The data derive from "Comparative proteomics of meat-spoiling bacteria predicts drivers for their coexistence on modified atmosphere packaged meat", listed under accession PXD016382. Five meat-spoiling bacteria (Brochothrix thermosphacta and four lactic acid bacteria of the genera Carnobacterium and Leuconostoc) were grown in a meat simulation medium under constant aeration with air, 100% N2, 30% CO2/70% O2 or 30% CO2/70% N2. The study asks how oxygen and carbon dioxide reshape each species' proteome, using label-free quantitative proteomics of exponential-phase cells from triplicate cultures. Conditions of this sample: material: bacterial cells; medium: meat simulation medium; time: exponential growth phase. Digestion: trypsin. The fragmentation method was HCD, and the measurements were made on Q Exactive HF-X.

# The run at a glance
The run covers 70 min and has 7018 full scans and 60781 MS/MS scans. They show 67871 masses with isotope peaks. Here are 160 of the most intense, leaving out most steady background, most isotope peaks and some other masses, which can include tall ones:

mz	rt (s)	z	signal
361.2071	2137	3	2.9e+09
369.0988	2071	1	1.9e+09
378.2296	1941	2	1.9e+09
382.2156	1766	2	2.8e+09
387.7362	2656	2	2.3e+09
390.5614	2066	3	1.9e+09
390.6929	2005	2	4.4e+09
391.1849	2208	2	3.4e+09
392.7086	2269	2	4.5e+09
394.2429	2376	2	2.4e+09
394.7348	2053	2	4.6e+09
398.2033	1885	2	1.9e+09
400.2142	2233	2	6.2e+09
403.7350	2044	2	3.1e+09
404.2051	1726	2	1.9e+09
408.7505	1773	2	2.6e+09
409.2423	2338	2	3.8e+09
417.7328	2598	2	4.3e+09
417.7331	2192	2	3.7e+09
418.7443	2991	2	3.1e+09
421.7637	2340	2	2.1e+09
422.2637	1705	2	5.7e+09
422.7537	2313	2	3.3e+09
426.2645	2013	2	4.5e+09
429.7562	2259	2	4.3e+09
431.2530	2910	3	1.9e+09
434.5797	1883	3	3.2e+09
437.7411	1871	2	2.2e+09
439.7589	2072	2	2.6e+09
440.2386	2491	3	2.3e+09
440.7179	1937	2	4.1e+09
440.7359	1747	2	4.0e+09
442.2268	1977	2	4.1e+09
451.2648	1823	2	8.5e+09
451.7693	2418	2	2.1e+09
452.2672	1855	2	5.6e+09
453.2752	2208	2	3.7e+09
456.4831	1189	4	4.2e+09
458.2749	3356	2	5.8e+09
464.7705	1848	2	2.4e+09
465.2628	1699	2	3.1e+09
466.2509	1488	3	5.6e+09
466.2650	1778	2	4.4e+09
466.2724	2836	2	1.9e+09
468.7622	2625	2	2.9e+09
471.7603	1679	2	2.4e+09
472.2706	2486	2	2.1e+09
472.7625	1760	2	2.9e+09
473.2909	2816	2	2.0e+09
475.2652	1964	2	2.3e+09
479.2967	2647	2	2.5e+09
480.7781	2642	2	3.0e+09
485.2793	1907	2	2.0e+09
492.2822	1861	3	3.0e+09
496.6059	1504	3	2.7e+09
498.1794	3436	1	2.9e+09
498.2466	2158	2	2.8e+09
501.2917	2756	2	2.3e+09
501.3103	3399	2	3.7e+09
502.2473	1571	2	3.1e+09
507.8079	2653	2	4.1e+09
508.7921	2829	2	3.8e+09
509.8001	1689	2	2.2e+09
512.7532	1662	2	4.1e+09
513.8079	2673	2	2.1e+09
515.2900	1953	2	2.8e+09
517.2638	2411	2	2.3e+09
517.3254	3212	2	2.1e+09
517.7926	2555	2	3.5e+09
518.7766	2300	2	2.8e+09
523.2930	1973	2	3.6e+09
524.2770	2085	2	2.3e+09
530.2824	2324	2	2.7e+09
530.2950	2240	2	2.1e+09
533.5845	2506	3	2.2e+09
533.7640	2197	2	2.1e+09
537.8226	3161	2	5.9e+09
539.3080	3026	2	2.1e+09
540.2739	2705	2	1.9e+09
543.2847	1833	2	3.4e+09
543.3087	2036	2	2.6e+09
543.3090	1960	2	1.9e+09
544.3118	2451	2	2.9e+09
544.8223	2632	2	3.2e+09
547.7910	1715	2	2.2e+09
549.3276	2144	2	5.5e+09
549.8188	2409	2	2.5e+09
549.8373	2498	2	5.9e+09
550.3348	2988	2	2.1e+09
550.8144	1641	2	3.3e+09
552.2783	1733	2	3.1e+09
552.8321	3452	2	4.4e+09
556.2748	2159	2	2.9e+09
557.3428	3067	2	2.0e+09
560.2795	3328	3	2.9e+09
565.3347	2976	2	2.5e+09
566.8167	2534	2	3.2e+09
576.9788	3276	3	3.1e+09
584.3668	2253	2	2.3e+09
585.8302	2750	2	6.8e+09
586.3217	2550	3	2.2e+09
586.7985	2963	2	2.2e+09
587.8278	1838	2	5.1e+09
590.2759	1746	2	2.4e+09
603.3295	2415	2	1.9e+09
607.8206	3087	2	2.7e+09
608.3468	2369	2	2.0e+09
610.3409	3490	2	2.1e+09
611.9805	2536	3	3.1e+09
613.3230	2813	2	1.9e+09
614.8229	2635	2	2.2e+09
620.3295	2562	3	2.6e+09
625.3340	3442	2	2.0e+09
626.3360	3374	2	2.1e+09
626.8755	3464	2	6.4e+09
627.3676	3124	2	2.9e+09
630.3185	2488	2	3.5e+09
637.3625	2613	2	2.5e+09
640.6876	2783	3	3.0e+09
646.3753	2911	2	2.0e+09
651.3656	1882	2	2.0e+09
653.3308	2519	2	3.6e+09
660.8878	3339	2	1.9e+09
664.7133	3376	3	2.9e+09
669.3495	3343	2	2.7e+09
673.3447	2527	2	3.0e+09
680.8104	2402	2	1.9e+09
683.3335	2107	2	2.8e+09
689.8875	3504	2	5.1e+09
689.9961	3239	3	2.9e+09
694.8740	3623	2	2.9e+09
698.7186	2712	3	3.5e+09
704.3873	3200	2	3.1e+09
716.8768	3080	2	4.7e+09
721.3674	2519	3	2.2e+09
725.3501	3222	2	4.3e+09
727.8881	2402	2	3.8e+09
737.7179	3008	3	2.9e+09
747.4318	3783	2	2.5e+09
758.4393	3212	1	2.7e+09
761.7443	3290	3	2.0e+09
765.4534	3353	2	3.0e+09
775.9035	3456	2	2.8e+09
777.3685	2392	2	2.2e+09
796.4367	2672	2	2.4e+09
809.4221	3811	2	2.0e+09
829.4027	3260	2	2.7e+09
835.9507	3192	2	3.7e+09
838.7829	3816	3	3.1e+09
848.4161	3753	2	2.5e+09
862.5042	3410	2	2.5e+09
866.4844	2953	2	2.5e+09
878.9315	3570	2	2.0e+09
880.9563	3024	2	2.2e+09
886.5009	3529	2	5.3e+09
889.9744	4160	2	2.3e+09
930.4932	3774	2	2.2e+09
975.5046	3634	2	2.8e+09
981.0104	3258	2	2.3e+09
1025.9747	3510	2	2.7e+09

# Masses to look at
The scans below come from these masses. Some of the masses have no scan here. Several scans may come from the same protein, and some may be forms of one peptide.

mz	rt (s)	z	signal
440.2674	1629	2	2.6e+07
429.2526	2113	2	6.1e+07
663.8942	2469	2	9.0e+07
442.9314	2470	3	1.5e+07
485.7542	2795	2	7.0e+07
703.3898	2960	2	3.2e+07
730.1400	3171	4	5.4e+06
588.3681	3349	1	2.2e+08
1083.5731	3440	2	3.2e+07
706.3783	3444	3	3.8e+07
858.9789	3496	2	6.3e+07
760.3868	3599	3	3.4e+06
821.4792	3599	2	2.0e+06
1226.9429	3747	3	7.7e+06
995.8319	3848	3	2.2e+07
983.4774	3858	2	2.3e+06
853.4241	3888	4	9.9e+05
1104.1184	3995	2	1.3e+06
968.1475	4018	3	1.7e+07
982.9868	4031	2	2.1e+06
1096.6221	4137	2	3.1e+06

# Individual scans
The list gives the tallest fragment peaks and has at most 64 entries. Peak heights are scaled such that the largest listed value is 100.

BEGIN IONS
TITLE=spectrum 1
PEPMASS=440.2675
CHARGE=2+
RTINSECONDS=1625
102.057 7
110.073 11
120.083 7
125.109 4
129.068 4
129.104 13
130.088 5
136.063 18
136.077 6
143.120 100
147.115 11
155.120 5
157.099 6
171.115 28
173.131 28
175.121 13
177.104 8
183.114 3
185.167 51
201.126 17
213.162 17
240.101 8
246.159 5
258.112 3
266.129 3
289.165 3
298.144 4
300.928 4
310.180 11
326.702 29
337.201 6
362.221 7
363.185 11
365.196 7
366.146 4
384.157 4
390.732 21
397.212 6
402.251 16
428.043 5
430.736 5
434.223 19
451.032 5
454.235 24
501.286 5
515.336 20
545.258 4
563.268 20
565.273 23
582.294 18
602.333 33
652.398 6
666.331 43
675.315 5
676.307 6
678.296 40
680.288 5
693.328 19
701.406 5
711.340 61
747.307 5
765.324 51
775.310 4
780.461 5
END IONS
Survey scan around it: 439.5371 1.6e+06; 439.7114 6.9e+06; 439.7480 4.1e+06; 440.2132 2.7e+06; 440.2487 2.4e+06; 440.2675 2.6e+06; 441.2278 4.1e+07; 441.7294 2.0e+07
Proposed peptide: VGAHIINR - 0.99
Peaks accounted for:
ion	m/z
Imm-H	110.073
a2	129.104
b2	157.099
y1	175.121
y2	289.165
y5(2+)	326.702
a4	337.201
y6(2+)	362.221
b4	365.196
y7(2+)	390.732
y3	402.251
y4	515.336
y5	652.398
y7	780.461
Probably mixed in: GLEQGSYK/2 at m/z 441.23, with y1 147.115, b2 171.115, y2 310.180, y3 397.212, y4 454.235, y5 582.294, y6 711.340

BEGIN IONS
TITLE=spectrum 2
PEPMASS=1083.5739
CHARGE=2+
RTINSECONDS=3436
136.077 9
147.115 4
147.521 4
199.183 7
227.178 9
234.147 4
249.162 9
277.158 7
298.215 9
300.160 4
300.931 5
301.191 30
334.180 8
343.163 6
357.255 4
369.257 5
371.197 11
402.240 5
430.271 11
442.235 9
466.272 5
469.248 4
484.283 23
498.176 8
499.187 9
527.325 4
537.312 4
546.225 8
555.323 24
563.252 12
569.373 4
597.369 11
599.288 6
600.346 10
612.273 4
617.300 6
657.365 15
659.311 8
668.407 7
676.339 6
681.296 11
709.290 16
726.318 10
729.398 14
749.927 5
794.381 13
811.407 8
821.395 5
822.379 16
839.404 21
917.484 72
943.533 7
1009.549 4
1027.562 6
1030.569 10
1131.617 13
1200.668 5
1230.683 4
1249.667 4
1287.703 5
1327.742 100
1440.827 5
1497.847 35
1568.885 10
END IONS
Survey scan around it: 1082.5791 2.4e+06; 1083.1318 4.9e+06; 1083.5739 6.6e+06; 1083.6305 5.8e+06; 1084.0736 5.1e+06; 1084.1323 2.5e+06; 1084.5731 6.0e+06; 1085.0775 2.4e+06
Proposed peptide: LYGYDNLPVTLPYGPTTPGK - 0.99
Peaks accounted for:
ion	m/z
Imm-Y	136.077
y1	147.115
a2	249.162
b2	277.158
PTT internal	300.160
y3	301.191
b3	334.180
DNL internal	343.163
y4	402.240
YGYD internal	499.187
y6	600.346
b5	612.273
PYGPTT internal	617.300
y7	657.365
b6-NH3	709.290
b6	726.318
a7	811.407
b7-H2O	821.395
b7-NH3	822.379
b7	839.404
y9	917.484
y10	1030.569
y11	1131.617
y12	1230.683
b11	1249.667
y13	1327.742
y14	1440.827

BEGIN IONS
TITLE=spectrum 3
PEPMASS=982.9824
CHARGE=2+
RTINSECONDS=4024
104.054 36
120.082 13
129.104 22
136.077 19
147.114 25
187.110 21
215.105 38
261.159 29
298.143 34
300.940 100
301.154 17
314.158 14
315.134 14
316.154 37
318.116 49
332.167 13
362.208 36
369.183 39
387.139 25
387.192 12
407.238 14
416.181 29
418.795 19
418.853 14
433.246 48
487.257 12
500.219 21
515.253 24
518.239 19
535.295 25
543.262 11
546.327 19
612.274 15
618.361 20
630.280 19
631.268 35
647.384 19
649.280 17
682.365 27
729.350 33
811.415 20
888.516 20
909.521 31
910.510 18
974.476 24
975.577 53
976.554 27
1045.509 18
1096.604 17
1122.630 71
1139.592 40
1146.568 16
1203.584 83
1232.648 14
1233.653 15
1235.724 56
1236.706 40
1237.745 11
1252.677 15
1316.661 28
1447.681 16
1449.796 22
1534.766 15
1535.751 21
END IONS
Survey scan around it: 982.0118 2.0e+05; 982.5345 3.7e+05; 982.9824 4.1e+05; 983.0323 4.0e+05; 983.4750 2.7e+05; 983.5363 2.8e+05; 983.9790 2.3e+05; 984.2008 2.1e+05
Proposed peptide: ADMLSMIGTAYEFGAM(ox)LK - 0.90
Peaks accounted for:
ion	m/z
Imm-M	104.054
Imm-F	120.082
y1-H2O	129.104
Imm-Y	136.077
y1	147.114
MLS-H2O internal	314.158
b3	318.116
MLS internal	332.167
y3	407.238
b5-H2O	500.219
b5	518.239
y5	535.295
b6-H2O	631.268
b6	649.280
y6	682.365
y7	811.415
y8	974.476
y9	1045.509
y11-CH4SO	1139.592
y10	1146.568
y11	1203.584
y12-CH4SO	1252.677
y12	1316.661
y13	1447.681
y14	1534.766

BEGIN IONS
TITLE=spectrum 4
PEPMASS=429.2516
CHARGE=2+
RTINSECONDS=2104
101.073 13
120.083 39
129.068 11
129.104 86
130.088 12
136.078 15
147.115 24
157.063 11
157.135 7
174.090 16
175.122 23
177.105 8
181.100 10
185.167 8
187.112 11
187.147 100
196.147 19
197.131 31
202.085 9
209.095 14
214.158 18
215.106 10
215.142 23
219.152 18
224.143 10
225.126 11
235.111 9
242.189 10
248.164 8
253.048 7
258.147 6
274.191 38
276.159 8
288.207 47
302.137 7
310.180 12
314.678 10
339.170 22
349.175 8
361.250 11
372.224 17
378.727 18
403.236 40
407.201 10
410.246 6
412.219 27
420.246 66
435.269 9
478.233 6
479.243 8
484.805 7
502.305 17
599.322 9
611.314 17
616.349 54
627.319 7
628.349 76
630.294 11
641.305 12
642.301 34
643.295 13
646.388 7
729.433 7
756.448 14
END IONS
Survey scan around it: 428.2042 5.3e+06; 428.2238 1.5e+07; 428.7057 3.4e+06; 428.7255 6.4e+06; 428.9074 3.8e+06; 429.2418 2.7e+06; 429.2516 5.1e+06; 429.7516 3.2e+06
Proposed peptide: QLNVEVR - 0.99
Peaks accounted for:
ion	m/z
a1	101.073
y1	175.122
a2	214.158
b2-H2O	224.143
b2-NH3	225.126
y2	274.191
b3-NH3	339.170
y3	403.236
precursor-H2O(2+)	420.246
y4	502.305
y5-NH3	599.322
y5	616.349
y6	729.433

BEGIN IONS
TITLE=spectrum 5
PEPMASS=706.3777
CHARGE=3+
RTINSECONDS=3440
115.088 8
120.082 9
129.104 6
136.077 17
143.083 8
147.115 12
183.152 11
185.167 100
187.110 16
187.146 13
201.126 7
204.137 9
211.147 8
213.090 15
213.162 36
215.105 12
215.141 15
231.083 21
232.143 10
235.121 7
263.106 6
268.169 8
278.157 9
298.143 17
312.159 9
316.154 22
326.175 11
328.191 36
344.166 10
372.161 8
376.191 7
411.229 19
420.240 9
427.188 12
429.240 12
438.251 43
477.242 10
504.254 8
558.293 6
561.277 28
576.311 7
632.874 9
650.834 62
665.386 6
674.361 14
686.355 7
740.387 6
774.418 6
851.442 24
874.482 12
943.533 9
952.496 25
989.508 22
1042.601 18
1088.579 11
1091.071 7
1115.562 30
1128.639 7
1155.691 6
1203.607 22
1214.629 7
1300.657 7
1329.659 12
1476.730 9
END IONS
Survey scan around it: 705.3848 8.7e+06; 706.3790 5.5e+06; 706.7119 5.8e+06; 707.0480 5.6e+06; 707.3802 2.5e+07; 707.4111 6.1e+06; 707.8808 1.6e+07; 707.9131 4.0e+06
Proposed peptide: LVDVTLFDVYTGENLPHGK - 0.98
Peaks accounted for:
ion	m/z
Imm-F	120.082
y1-H2O	129.104
Imm-Y	136.077
y1	147.115
LP-CO internal	183.152
a2	185.167
y2-NH3	187.110
TL-CO internal	187.146
VT internal	201.126
y2	204.137
LP internal	211.147
b2	213.162
VD internal	215.105
TL internal	215.141
PH internal	235.121
FD internal	263.106
DVT-H2O internal	298.143
DVT internal	316.154
b3	328.191
LFD internal	376.191
y4-H2O	420.240
DVTL internal	429.240
y4	438.251
TLFD internal	477.242
y6	665.386
y8	851.442
y9	952.496
y10	1115.562
y11	1214.629
y12	1329.659
y13	1476.730

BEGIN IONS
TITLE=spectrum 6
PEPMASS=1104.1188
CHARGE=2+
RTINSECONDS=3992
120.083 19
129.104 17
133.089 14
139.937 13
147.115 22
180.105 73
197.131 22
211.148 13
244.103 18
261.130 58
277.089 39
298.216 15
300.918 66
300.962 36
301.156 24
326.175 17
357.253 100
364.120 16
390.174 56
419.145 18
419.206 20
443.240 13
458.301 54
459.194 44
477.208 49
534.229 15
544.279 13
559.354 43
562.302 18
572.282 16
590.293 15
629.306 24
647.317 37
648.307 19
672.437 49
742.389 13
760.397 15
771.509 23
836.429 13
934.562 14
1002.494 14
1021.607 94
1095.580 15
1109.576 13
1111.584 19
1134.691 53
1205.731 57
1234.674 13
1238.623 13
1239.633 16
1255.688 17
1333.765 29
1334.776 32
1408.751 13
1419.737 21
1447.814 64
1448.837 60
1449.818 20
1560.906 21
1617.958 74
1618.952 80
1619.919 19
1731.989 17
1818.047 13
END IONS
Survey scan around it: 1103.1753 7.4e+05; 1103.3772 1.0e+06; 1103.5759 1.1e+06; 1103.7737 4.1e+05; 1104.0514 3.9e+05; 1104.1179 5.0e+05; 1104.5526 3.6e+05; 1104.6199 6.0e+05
Proposed peptide: IM(ox)ESLGLNQAISYVLTTPLK - 0.99
Peaks accounted for:
ion	m/z
y1-H2O	129.104
y1	147.115
b2-CH4SO	197.131
PL internal	211.148
b2	261.130
M(ox)E internal	277.089
b3-CH4SO	326.175
y3	357.253
M(ox)ES internal	364.120
b3	390.174
y4	458.301
b4-H2O	459.194
b4	477.208
y5	559.354
b5-H2O	572.282
b5	590.293
b6-H2O	629.306
b6	647.317
y6	672.437
b7-H2O	742.389
b7	760.397
y7	771.509
y8	934.562
b9	1002.494
y9	1021.607
y10	1134.691
y11	1205.731
y12	1333.765
y12 isotope	1334.776
y13	1447.814
y14	1560.906
y15	1617.958
y15 isotope	1618.952
y17	1818.047

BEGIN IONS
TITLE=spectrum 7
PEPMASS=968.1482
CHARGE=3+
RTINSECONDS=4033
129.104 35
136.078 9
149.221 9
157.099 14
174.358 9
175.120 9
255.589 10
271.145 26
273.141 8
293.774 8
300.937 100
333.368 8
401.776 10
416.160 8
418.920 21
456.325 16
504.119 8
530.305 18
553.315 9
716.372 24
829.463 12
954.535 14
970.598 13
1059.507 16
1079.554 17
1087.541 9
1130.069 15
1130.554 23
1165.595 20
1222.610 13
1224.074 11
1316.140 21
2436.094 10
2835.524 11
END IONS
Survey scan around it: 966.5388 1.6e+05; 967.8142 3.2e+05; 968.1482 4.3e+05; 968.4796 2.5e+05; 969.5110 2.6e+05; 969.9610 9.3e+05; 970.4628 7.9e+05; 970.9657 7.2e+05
Proposed peptide: GVNWDATFTALDHAASLADDIADGQVAR with an M+2 precursor - 0.90
Peaks accounted for:
ion	m/z
a2	129.104
b2	157.099
y1	175.120
b3	271.145
NWD internal	416.160
y5	530.305
y7	716.372
y8	829.463
y10	1059.507
y11	1130.554
y24(2+)	1222.610

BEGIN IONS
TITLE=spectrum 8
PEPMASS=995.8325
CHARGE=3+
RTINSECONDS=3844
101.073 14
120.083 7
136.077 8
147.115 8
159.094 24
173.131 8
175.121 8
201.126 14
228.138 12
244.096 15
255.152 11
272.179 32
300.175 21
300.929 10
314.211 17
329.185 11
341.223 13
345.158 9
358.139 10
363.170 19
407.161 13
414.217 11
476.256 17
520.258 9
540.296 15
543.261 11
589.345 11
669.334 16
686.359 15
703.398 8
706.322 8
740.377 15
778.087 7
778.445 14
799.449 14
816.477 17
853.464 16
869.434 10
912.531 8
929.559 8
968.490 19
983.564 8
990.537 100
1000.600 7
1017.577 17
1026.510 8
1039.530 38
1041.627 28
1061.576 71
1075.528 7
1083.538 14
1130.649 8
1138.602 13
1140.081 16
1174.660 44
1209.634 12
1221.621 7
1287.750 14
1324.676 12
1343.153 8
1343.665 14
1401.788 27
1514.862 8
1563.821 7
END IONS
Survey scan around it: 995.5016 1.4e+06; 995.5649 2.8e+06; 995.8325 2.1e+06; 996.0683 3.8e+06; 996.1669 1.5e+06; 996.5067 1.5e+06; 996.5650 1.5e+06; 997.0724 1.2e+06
Proposed peptide: WLNEYLNNSIDLNADAVADLAEHVER with an M+1 precursor - 0.99
Peaks accounted for:
ion	m/z
Imm-Y	136.077
Imm-W	159.094
y1	175.121
a2	272.179
b2	300.175
NEY internal	407.161
b3	414.217
y4	540.296
b4	543.261
y5	669.334
b5	706.322
y6	740.377
y7	853.464
y16(2+)	869.434
y8	968.490
y19(2+)	1026.510
y9	1039.530
y20(2+)	1083.538
y10	1138.602
y21(2+)	1140.081
y11	1209.634
y22(2+)	1221.621
y12	1324.676
y24(2+)	1343.153
y24(2+) isotope	1343.665

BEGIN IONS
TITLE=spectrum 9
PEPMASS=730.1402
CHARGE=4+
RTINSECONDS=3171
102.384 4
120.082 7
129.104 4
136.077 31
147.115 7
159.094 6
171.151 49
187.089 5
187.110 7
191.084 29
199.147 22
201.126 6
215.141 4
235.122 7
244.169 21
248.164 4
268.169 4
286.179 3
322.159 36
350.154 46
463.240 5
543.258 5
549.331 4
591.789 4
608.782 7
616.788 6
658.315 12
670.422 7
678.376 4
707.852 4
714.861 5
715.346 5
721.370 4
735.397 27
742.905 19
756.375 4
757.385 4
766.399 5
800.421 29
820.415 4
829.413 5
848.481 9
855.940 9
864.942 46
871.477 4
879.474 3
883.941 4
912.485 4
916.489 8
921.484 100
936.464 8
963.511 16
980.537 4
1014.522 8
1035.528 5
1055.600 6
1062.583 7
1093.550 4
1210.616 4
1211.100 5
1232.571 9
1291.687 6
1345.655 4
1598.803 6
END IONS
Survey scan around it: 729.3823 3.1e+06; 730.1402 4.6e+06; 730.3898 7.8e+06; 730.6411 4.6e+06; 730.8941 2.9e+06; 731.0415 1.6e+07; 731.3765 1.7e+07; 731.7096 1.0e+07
Proposed peptide: VVSVIPHPDSDHMVITQVDIGESTLTK - 0.50; else VVSVLPHPDSDHMVITQVDIGESTLTK - 0.50
Fragments explained for the leading candidate:
ion	m/z
y1-H2O	129.104
y1	147.115
a2	171.151
b2	199.147
y2	248.164
b3-H2O	268.169
b3	286.179
y5	549.331
y6	678.376
b13(2+)	707.852
y7	735.397
b14(2+)	757.385
y8	848.481
y9	963.511
b19(2+)	1035.528
y10	1062.583
y20(2+)	1093.550
y22(2+)	1210.616
y12	1291.687

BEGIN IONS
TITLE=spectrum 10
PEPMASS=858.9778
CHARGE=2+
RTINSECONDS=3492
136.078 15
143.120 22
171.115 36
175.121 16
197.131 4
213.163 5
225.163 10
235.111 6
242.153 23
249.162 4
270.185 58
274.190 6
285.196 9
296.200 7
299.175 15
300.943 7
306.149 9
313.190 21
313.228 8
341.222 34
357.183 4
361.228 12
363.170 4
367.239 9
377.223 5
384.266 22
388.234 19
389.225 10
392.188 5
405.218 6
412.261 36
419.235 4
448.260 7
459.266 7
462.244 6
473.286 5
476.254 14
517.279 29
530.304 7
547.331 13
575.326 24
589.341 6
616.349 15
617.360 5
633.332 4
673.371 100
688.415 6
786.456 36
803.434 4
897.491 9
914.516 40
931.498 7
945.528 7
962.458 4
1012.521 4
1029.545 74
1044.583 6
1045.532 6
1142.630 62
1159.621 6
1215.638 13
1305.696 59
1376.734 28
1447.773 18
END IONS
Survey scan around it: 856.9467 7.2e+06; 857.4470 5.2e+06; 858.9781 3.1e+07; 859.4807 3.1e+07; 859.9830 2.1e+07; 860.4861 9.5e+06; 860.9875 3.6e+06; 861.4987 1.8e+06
Proposed peptide: GIVAAYLDQIGVENVR - 0.99
Peaks accounted for:
ion	m/z
Imm-Y	136.078
a2	143.120
b2	171.115
y1	175.121
IV internal	213.163
AY internal	235.111
b3	270.185
y2	274.190
QIG internal	299.175
AAY internal	306.149
a4	313.228
b4	341.222
LDQ internal	357.183
a5	384.266
y3	388.234
YLD internal	392.188
VAAY internal	405.218
b5	412.261
AAYL internal	419.235
y4	517.279
a6	547.331
b6	575.326
y5	616.349
y6	673.371
b7	688.415
y7	786.456
b8	803.434
y8-NH3	897.491
y8	914.516
b9	931.498
y9-NH3	1012.521
y9	1029.545
b10	1044.583
y10	1142.630
y11	1305.696
y12	1376.734
y13	1447.773
Probably mixed in: LAGFIGLDQVDIQEAK/2 at m/z 858.97, with b3 242.153, b4 389.225, y9 1045.532, y11 1215.638

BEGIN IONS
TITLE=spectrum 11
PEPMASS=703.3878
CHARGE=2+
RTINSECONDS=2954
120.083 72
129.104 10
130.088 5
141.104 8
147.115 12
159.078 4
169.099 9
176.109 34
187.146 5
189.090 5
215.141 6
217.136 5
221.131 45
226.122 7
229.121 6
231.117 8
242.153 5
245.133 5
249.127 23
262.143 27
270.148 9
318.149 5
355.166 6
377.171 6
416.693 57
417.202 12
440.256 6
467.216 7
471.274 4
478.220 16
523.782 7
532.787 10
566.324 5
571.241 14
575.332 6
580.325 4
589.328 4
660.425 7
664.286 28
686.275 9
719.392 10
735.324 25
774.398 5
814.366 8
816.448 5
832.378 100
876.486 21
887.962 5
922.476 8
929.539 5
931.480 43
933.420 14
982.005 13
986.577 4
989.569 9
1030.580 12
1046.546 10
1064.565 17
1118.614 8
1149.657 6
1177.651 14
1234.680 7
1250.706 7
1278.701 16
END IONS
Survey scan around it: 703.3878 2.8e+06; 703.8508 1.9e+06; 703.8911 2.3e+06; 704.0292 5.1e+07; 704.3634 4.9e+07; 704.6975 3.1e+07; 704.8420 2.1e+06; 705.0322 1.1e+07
Proposed peptide: TSVEISEVTTLAR - 0.90
Peaks accounted for:
ion	m/z
b2	189.090
b3-H2O	270.148
b4	417.202
y8	876.486
y9	989.569
y10	1118.614
Probably mixed in: FTSNLRPFTLTPAGETDDK/3 at m/z 704.03, with y1 147.115, b2 249.127, y2 262.143, y3 377.171, y4 478.220, y6 664.286, b6 719.392, y7 735.324, b7 816.448, y8 832.378, y9 933.420, b9 1064.565, b10 1177.651, b11 1278.701

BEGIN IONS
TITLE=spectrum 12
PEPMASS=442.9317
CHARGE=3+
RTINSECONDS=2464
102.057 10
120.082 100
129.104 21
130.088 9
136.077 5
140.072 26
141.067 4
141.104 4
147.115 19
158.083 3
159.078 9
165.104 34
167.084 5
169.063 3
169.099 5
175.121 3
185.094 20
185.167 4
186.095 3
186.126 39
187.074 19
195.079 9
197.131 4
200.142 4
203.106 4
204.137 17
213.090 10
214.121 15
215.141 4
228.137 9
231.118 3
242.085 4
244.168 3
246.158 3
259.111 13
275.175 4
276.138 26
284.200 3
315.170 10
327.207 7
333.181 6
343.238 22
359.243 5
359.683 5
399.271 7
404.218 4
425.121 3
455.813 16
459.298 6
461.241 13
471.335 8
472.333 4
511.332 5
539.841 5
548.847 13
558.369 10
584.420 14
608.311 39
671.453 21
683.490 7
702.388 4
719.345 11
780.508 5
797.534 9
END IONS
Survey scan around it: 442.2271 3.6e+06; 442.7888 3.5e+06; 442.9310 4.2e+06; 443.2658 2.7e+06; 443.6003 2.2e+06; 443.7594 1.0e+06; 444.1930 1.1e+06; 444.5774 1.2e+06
Proposed peptide: ETGELNVLKPVK - 0.99
Peaks accounted for:
ion	m/z
a1	102.057
y1-H2O	129.104
y1-NH3	130.088
y1	147.115
a2	203.106
b2-H2O	213.090
y5-NH3(2+)	284.200
y3	343.238
y7(2+)	399.271
y8(2+)	455.813
y4	471.335
y9-H2O(2+)	511.332
y10-H2O(2+)	539.841
y10(2+)	548.847
y5	584.420
y6	683.490
y7-NH3	780.508
y7	797.534
Probably mixed in: NVIVALQK/2 at m/z 442.79, with b2 214.121, y2 275.175, b3 327.207, y4 459.298, y5 558.369, y6 671.453

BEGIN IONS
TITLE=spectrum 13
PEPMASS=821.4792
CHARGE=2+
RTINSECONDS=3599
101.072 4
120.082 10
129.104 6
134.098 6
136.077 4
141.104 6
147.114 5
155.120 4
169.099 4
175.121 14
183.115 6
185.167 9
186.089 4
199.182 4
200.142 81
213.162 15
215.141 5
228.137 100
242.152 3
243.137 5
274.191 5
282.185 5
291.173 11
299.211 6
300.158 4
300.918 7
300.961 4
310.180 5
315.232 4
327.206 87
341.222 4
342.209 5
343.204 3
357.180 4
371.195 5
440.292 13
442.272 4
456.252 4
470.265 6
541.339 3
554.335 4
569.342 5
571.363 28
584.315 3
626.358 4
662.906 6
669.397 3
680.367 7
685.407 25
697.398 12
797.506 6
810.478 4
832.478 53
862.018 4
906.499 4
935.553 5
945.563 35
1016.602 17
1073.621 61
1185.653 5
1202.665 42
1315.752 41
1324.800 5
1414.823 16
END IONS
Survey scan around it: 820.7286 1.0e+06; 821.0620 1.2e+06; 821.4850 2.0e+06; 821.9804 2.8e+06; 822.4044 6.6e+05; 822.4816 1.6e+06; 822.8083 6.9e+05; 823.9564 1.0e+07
Proposed peptide: NIVLEGAIFNPSLVR - 0.99
Peaks accounted for:
ion	m/z
Imm-F	120.082
y1	175.121
IV-CO internal	185.167
a2	200.142
IV internal	213.162
LE-CO internal	215.141
b2	228.137
GAI internal	242.152
LE internal	243.137
y2	274.191
a3	299.211
LEG internal	300.158
b3-NH3	310.180
b3	327.206
VLE internal	342.209
LEGA internal	371.195
b4	440.292
y5-NH3	554.335
y5	571.363
b6	626.358
a7	669.397
b7-NH3	680.367
y6	685.407
b7	697.398
b8	810.478
y7	832.478
y8	945.563
y9	1016.602
y10	1073.621
y11	1202.665
y12	1315.752
y13	1414.823

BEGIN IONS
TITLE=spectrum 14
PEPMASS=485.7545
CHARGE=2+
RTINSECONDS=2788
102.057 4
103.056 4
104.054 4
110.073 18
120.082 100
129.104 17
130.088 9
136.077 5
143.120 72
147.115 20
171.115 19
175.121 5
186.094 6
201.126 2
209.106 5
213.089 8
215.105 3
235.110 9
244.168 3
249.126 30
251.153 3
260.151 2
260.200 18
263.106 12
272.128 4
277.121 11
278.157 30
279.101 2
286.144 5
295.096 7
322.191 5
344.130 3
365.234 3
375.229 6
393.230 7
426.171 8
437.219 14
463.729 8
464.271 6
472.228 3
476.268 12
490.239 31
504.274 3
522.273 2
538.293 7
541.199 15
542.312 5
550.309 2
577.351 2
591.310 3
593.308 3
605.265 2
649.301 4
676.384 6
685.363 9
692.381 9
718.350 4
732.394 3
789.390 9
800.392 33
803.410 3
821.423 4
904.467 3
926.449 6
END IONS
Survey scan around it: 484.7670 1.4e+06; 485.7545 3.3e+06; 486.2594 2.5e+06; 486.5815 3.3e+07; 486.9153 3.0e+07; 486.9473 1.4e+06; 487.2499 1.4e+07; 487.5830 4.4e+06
Proposed peptide: AVDFYDIK - 0.99
Peaks accounted for:
ion	m/z
Imm-F	120.082
y1-H2O	129.104
y1-NH3	130.088
Imm-Y	136.077
a2	143.120
y1	147.115
b2	171.115
VD internal	215.105
DF-CO internal	235.110
y2	260.200
DF internal	263.106
YD internal	279.101
b3	286.144
y3	375.229
DFY internal	426.171
y4	538.293
DFYD internal	541.199
y5	685.363
y6	800.392

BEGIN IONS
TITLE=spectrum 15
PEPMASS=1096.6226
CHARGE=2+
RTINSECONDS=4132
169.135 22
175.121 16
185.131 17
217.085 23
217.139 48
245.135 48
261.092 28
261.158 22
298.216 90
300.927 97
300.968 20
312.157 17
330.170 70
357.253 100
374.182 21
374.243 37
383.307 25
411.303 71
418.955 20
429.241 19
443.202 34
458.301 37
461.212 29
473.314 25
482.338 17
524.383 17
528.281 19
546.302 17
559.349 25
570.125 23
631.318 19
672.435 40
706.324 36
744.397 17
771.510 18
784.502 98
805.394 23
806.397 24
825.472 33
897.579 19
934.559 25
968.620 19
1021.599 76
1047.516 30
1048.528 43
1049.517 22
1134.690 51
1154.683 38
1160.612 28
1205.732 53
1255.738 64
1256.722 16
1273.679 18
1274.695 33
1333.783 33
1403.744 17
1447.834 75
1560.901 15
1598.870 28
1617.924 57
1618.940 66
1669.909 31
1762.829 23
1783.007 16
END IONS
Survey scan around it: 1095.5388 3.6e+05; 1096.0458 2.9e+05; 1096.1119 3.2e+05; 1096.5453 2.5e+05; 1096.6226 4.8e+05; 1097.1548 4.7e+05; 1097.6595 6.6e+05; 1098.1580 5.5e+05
Proposed peptide: IMESLGLNQAISYVLTTPLK with an M+1 precursor - 0.99
Peaks accounted for:
ion	m/z
a2	217.139
b2	245.135
ESL-H2O internal	312.157
ESL internal	330.170
y3	357.253
b3	374.182
b4-H2O	443.202
y4	458.301
b4	461.212
y5	559.349
b6	631.318
y6	672.435
b7	744.397
y7	771.510
y8	934.559
y9	1021.599
y10	1134.690
y11	1205.732
y12	1333.783
y13	1447.834
y14	1560.901
y15	1617.924
y15 isotope	1618.940

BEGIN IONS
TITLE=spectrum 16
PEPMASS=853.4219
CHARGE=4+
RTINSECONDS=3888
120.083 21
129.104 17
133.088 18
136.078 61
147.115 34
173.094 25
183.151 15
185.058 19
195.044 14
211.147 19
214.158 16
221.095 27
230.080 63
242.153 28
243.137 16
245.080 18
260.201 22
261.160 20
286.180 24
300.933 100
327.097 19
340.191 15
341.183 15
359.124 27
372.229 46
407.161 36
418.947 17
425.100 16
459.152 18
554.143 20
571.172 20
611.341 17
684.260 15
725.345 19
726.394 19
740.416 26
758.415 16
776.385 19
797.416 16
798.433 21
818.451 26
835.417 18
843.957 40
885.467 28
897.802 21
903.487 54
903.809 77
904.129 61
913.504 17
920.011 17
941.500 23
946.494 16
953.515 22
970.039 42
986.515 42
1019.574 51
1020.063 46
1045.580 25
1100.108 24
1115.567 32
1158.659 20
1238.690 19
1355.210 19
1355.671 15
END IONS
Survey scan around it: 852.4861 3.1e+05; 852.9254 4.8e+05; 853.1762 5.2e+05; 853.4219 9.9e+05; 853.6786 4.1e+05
Proposed peptide: DNN(deam)DELPIEIEHVAGVLTGNYETSSWQHLK with an M+1 precursor - 0.55; else DNNDELPIEIEHVAGVLTGNYETSSWQHLK with an M+2 precursor - 0.20; else DNNDELPIEIEHVAGVLTGN(deam)YETSSWQHLK with an M+1 precursor - 0.10
Fragments explained for the leading candidate:
ion	m/z
y1-H2O	129.104
y3(3+)	133.088
Imm-Y	136.078
y1	147.115
b2	230.080
y2	260.201
b3-H2O	327.097
ELP internal	340.191
NYE internal	407.161
b5-H2O	571.172
b6-H2O	684.260
y12(2+)	725.345
y6	798.433
y7	885.467
y24(3+)	903.487
y8	986.515
y9	1115.567

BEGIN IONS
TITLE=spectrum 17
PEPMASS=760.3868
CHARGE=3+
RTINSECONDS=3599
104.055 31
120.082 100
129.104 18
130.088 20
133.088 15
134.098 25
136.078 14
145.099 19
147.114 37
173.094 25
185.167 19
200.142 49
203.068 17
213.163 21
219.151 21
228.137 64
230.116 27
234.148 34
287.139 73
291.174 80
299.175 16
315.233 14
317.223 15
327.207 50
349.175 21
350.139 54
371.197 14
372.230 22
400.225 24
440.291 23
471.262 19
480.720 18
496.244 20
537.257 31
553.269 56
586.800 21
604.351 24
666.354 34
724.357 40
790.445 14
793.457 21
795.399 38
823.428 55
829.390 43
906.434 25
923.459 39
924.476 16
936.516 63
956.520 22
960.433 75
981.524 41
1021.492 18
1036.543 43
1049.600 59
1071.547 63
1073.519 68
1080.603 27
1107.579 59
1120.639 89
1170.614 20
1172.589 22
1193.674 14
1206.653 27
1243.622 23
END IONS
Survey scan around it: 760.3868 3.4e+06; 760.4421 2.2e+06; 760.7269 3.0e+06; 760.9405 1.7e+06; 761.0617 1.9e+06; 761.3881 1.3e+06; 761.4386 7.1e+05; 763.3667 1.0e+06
Proposed peptide: LRGEDSNGMLVALQEIGFDSK - 0.90
Peaks accounted for:
ion	m/z
Imm-M	104.055
Imm-F	120.082
y1-H2O	129.104
y1-NH3	130.088
y1	147.114
LV-CO internal	185.167
DS internal	203.068
LV internal	213.163
y2	234.148
y3	349.175
FDS internal	350.139
LQE internal	371.197
b9(2+)	480.720
y4	496.244
b10(2+)	537.257
y5	553.269
b11(2+)	586.800
y6	666.354
y7	795.399
b8	829.390
y8-NH3	906.434
y8	923.459
b9	960.433
y9	1036.543
b10	1073.519
y10	1107.579
b11	1172.589
y11	1206.653
b12	1243.622
Probably mixed in: TANIALLVYEDGIK/2 at m/z 760.43, with b2 173.094, b3 287.139, y3 317.223, b4 400.225, b5 471.262, y6 724.357, y7 823.428, y8 936.516, y9 1049.600, y10 1120.639

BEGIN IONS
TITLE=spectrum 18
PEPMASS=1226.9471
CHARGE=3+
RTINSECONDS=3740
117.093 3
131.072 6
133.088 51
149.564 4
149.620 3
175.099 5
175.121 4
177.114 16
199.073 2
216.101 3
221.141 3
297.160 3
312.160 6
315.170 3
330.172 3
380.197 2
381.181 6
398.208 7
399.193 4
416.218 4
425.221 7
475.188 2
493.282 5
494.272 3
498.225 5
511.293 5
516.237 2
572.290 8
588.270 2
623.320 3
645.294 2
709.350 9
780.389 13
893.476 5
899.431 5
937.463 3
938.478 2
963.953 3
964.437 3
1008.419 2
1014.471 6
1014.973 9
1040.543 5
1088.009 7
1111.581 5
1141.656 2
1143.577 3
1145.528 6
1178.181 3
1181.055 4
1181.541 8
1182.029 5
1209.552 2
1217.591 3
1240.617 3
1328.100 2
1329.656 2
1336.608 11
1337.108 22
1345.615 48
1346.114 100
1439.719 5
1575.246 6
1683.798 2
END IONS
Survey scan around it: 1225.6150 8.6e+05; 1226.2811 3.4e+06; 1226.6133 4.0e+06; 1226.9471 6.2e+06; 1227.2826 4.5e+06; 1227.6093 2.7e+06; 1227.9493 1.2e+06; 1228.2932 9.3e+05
Proposed peptide: QSVTIPDFDLVEYETPASDQISVMIHDDNLASK with an M+1 precursor - 0.60
Peaks accounted for:
ion	m/z
b2-NH3	199.073
b2	216.101
b3-H2O	297.160
b3	315.170
b4-H2O	398.208
b4-NH3	399.193
b4	416.218
b5-H2O	511.293
y10(2+)	572.290
y8	899.431
y10	1143.577
y12	1329.656
y28(2+)	1575.246

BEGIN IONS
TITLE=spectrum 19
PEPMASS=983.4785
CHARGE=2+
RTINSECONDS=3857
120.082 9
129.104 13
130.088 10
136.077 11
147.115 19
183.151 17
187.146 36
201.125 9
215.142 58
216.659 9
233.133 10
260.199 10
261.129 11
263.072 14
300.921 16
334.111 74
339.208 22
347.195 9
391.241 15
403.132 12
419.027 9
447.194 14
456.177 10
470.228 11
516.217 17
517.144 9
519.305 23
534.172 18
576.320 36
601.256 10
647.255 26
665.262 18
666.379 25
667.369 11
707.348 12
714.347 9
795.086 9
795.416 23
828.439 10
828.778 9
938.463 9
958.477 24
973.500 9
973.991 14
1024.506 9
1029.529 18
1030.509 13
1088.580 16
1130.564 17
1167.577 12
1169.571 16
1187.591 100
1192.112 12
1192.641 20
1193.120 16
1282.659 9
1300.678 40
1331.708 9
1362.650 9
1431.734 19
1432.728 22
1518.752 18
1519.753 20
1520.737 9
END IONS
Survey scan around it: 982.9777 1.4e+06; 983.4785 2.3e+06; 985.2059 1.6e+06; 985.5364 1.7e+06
Proposed peptide: ADM(ox)LSMIGTAYEFGAMLK with an M+1 precursor - 0.99
Peaks accounted for:
ion	m/z
Imm-F	120.082
y1-H2O	129.104
y1-NH3	130.088
Imm-Y	136.077
y1	147.115
LS internal	201.125
M(ox)L-CO internal	233.133
y2	260.199
M(ox)L internal	261.129
DM(ox) internal	263.072
b3	334.111
y3	391.241
b4	447.194
b5-CH4SO	470.228
b5-H2O	516.217
y5	519.305
b6-H2O	647.255
b6	665.262
y6	666.379
y13-H2O(2+)	707.348
y7	795.416
y17-H2O(2+)	938.463
y8	958.477
y9	1029.529
y10	1130.564
y11-H2O	1169.571
y11	1187.591
y12-H2O	1282.659
y12	1300.678
y13	1431.734
y13 isotope	1432.728
y14	1518.752
y14 isotope	1519.753

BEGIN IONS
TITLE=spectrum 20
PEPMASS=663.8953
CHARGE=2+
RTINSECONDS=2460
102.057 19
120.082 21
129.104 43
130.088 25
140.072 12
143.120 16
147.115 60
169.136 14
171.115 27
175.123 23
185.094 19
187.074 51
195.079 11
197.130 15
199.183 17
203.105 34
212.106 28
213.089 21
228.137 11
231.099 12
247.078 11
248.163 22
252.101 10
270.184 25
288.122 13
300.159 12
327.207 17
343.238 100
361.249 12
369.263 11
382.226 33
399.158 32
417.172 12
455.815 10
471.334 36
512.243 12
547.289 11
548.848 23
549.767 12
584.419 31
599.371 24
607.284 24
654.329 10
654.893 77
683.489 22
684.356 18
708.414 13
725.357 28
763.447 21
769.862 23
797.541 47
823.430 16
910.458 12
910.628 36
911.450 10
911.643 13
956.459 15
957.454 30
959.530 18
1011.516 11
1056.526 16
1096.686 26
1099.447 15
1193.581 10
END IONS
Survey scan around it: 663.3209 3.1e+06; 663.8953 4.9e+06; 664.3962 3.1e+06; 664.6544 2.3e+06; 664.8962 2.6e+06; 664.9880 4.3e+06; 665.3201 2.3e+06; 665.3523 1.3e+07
The same neutral mass as scan 12, in a different charge state and at about the same time. Recurring here: scan 12's y1, y3, y4, y5, y6, y7, y8(2+) and y10(2+).
Proposed peptide: ETGELNVLKPVK - 0.99
Peaks accounted for:
ion	m/z
a1	102.057
y1-H2O	129.104
y1-NH3	130.088
y1	147.115
a2	203.105
b2-H2O	213.089
b2	231.099
b3	288.122
GEL internal	300.159
LNV internal	327.207
y3	343.238
b4-H2O	399.158
y8(2+)	455.815
y4	471.334
b5-H2O	512.243
y10(2+)	548.848
y5	584.419
y11(2+)	599.371
precursor-H2O(2+)	654.893
y6	683.489
b7-H2O	725.357
y7	797.541
y8	910.628
y10	1096.686

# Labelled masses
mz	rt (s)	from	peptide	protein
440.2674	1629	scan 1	VGAHIINR	pheT
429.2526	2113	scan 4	QLNVEVR	pheT
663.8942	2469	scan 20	ETGELNVLKPVK	pheT
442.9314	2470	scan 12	ETGELNVLKPVK	pheT
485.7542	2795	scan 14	AVDFYDIK	pheT
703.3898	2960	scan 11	TSVEISEVTTLAR	pheT
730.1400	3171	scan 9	VVSVIPHPDSDHMVITQVDIGESTLTK (I or L uncertain)	pheT
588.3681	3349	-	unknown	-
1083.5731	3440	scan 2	LYGYDNLPVTLPYGPTTPGK	pheT
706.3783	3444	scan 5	LVDVTLFDVYTGENLPHGK	pheT
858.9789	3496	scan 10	GIVAAYLDQIGVENVR	pheT
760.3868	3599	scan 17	LRGEDSNGMLVALQEIGFDSK	pheT
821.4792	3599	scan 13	NIVLEGAIFNPSLVR	pheT
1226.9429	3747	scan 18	QSVTIPDFDLVEYETPASDQISVMIHDDNLASK with an M+1 precursor (uncertain)	pheT, if the peptide is right
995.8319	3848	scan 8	WLNEYLNNSIDLNADAVADLAEHVER with an M+1 precursor	pheT
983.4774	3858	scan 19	ADM(ox)LSMIGTAYEFGAMLK with an M+1 precursor	pheT
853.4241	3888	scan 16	DNN(deam)DELPIEIEHVAGVLTGNYETSSWQHLK with an M+1 precursor (uncertain)	pheT
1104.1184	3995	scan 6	IM(ox)ESLGLNQAISYVLTTPLK	pheT
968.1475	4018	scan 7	GVNWDATFTALDHAASLADDIADGQVAR with an M+2 precursor	pheT
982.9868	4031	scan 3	ADMLSMIGTAYEFGAM(ox)LK	pheT
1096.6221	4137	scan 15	IMESLGLNQAISYVLTTPLK with an M+1 precursor	pheT

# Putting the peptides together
- Scans 1, 2, 3, 4, 5, 6, 7, 8, 9, 10, 11, 12, 13, 14, 15, 16, 17, 19 and 20: 16 peptides of Phenylalanine--tRNA ligase beta subunit (pheT, A0AB35FXQ7). These scans cover residues 7-45, 55-81, 100-140, 185-202, 351-365, 384-411, 488-507, 521-540, 602-631, 635-658, 760-778 and 813-819 of its 819 residues. Scan 18 may belong here too.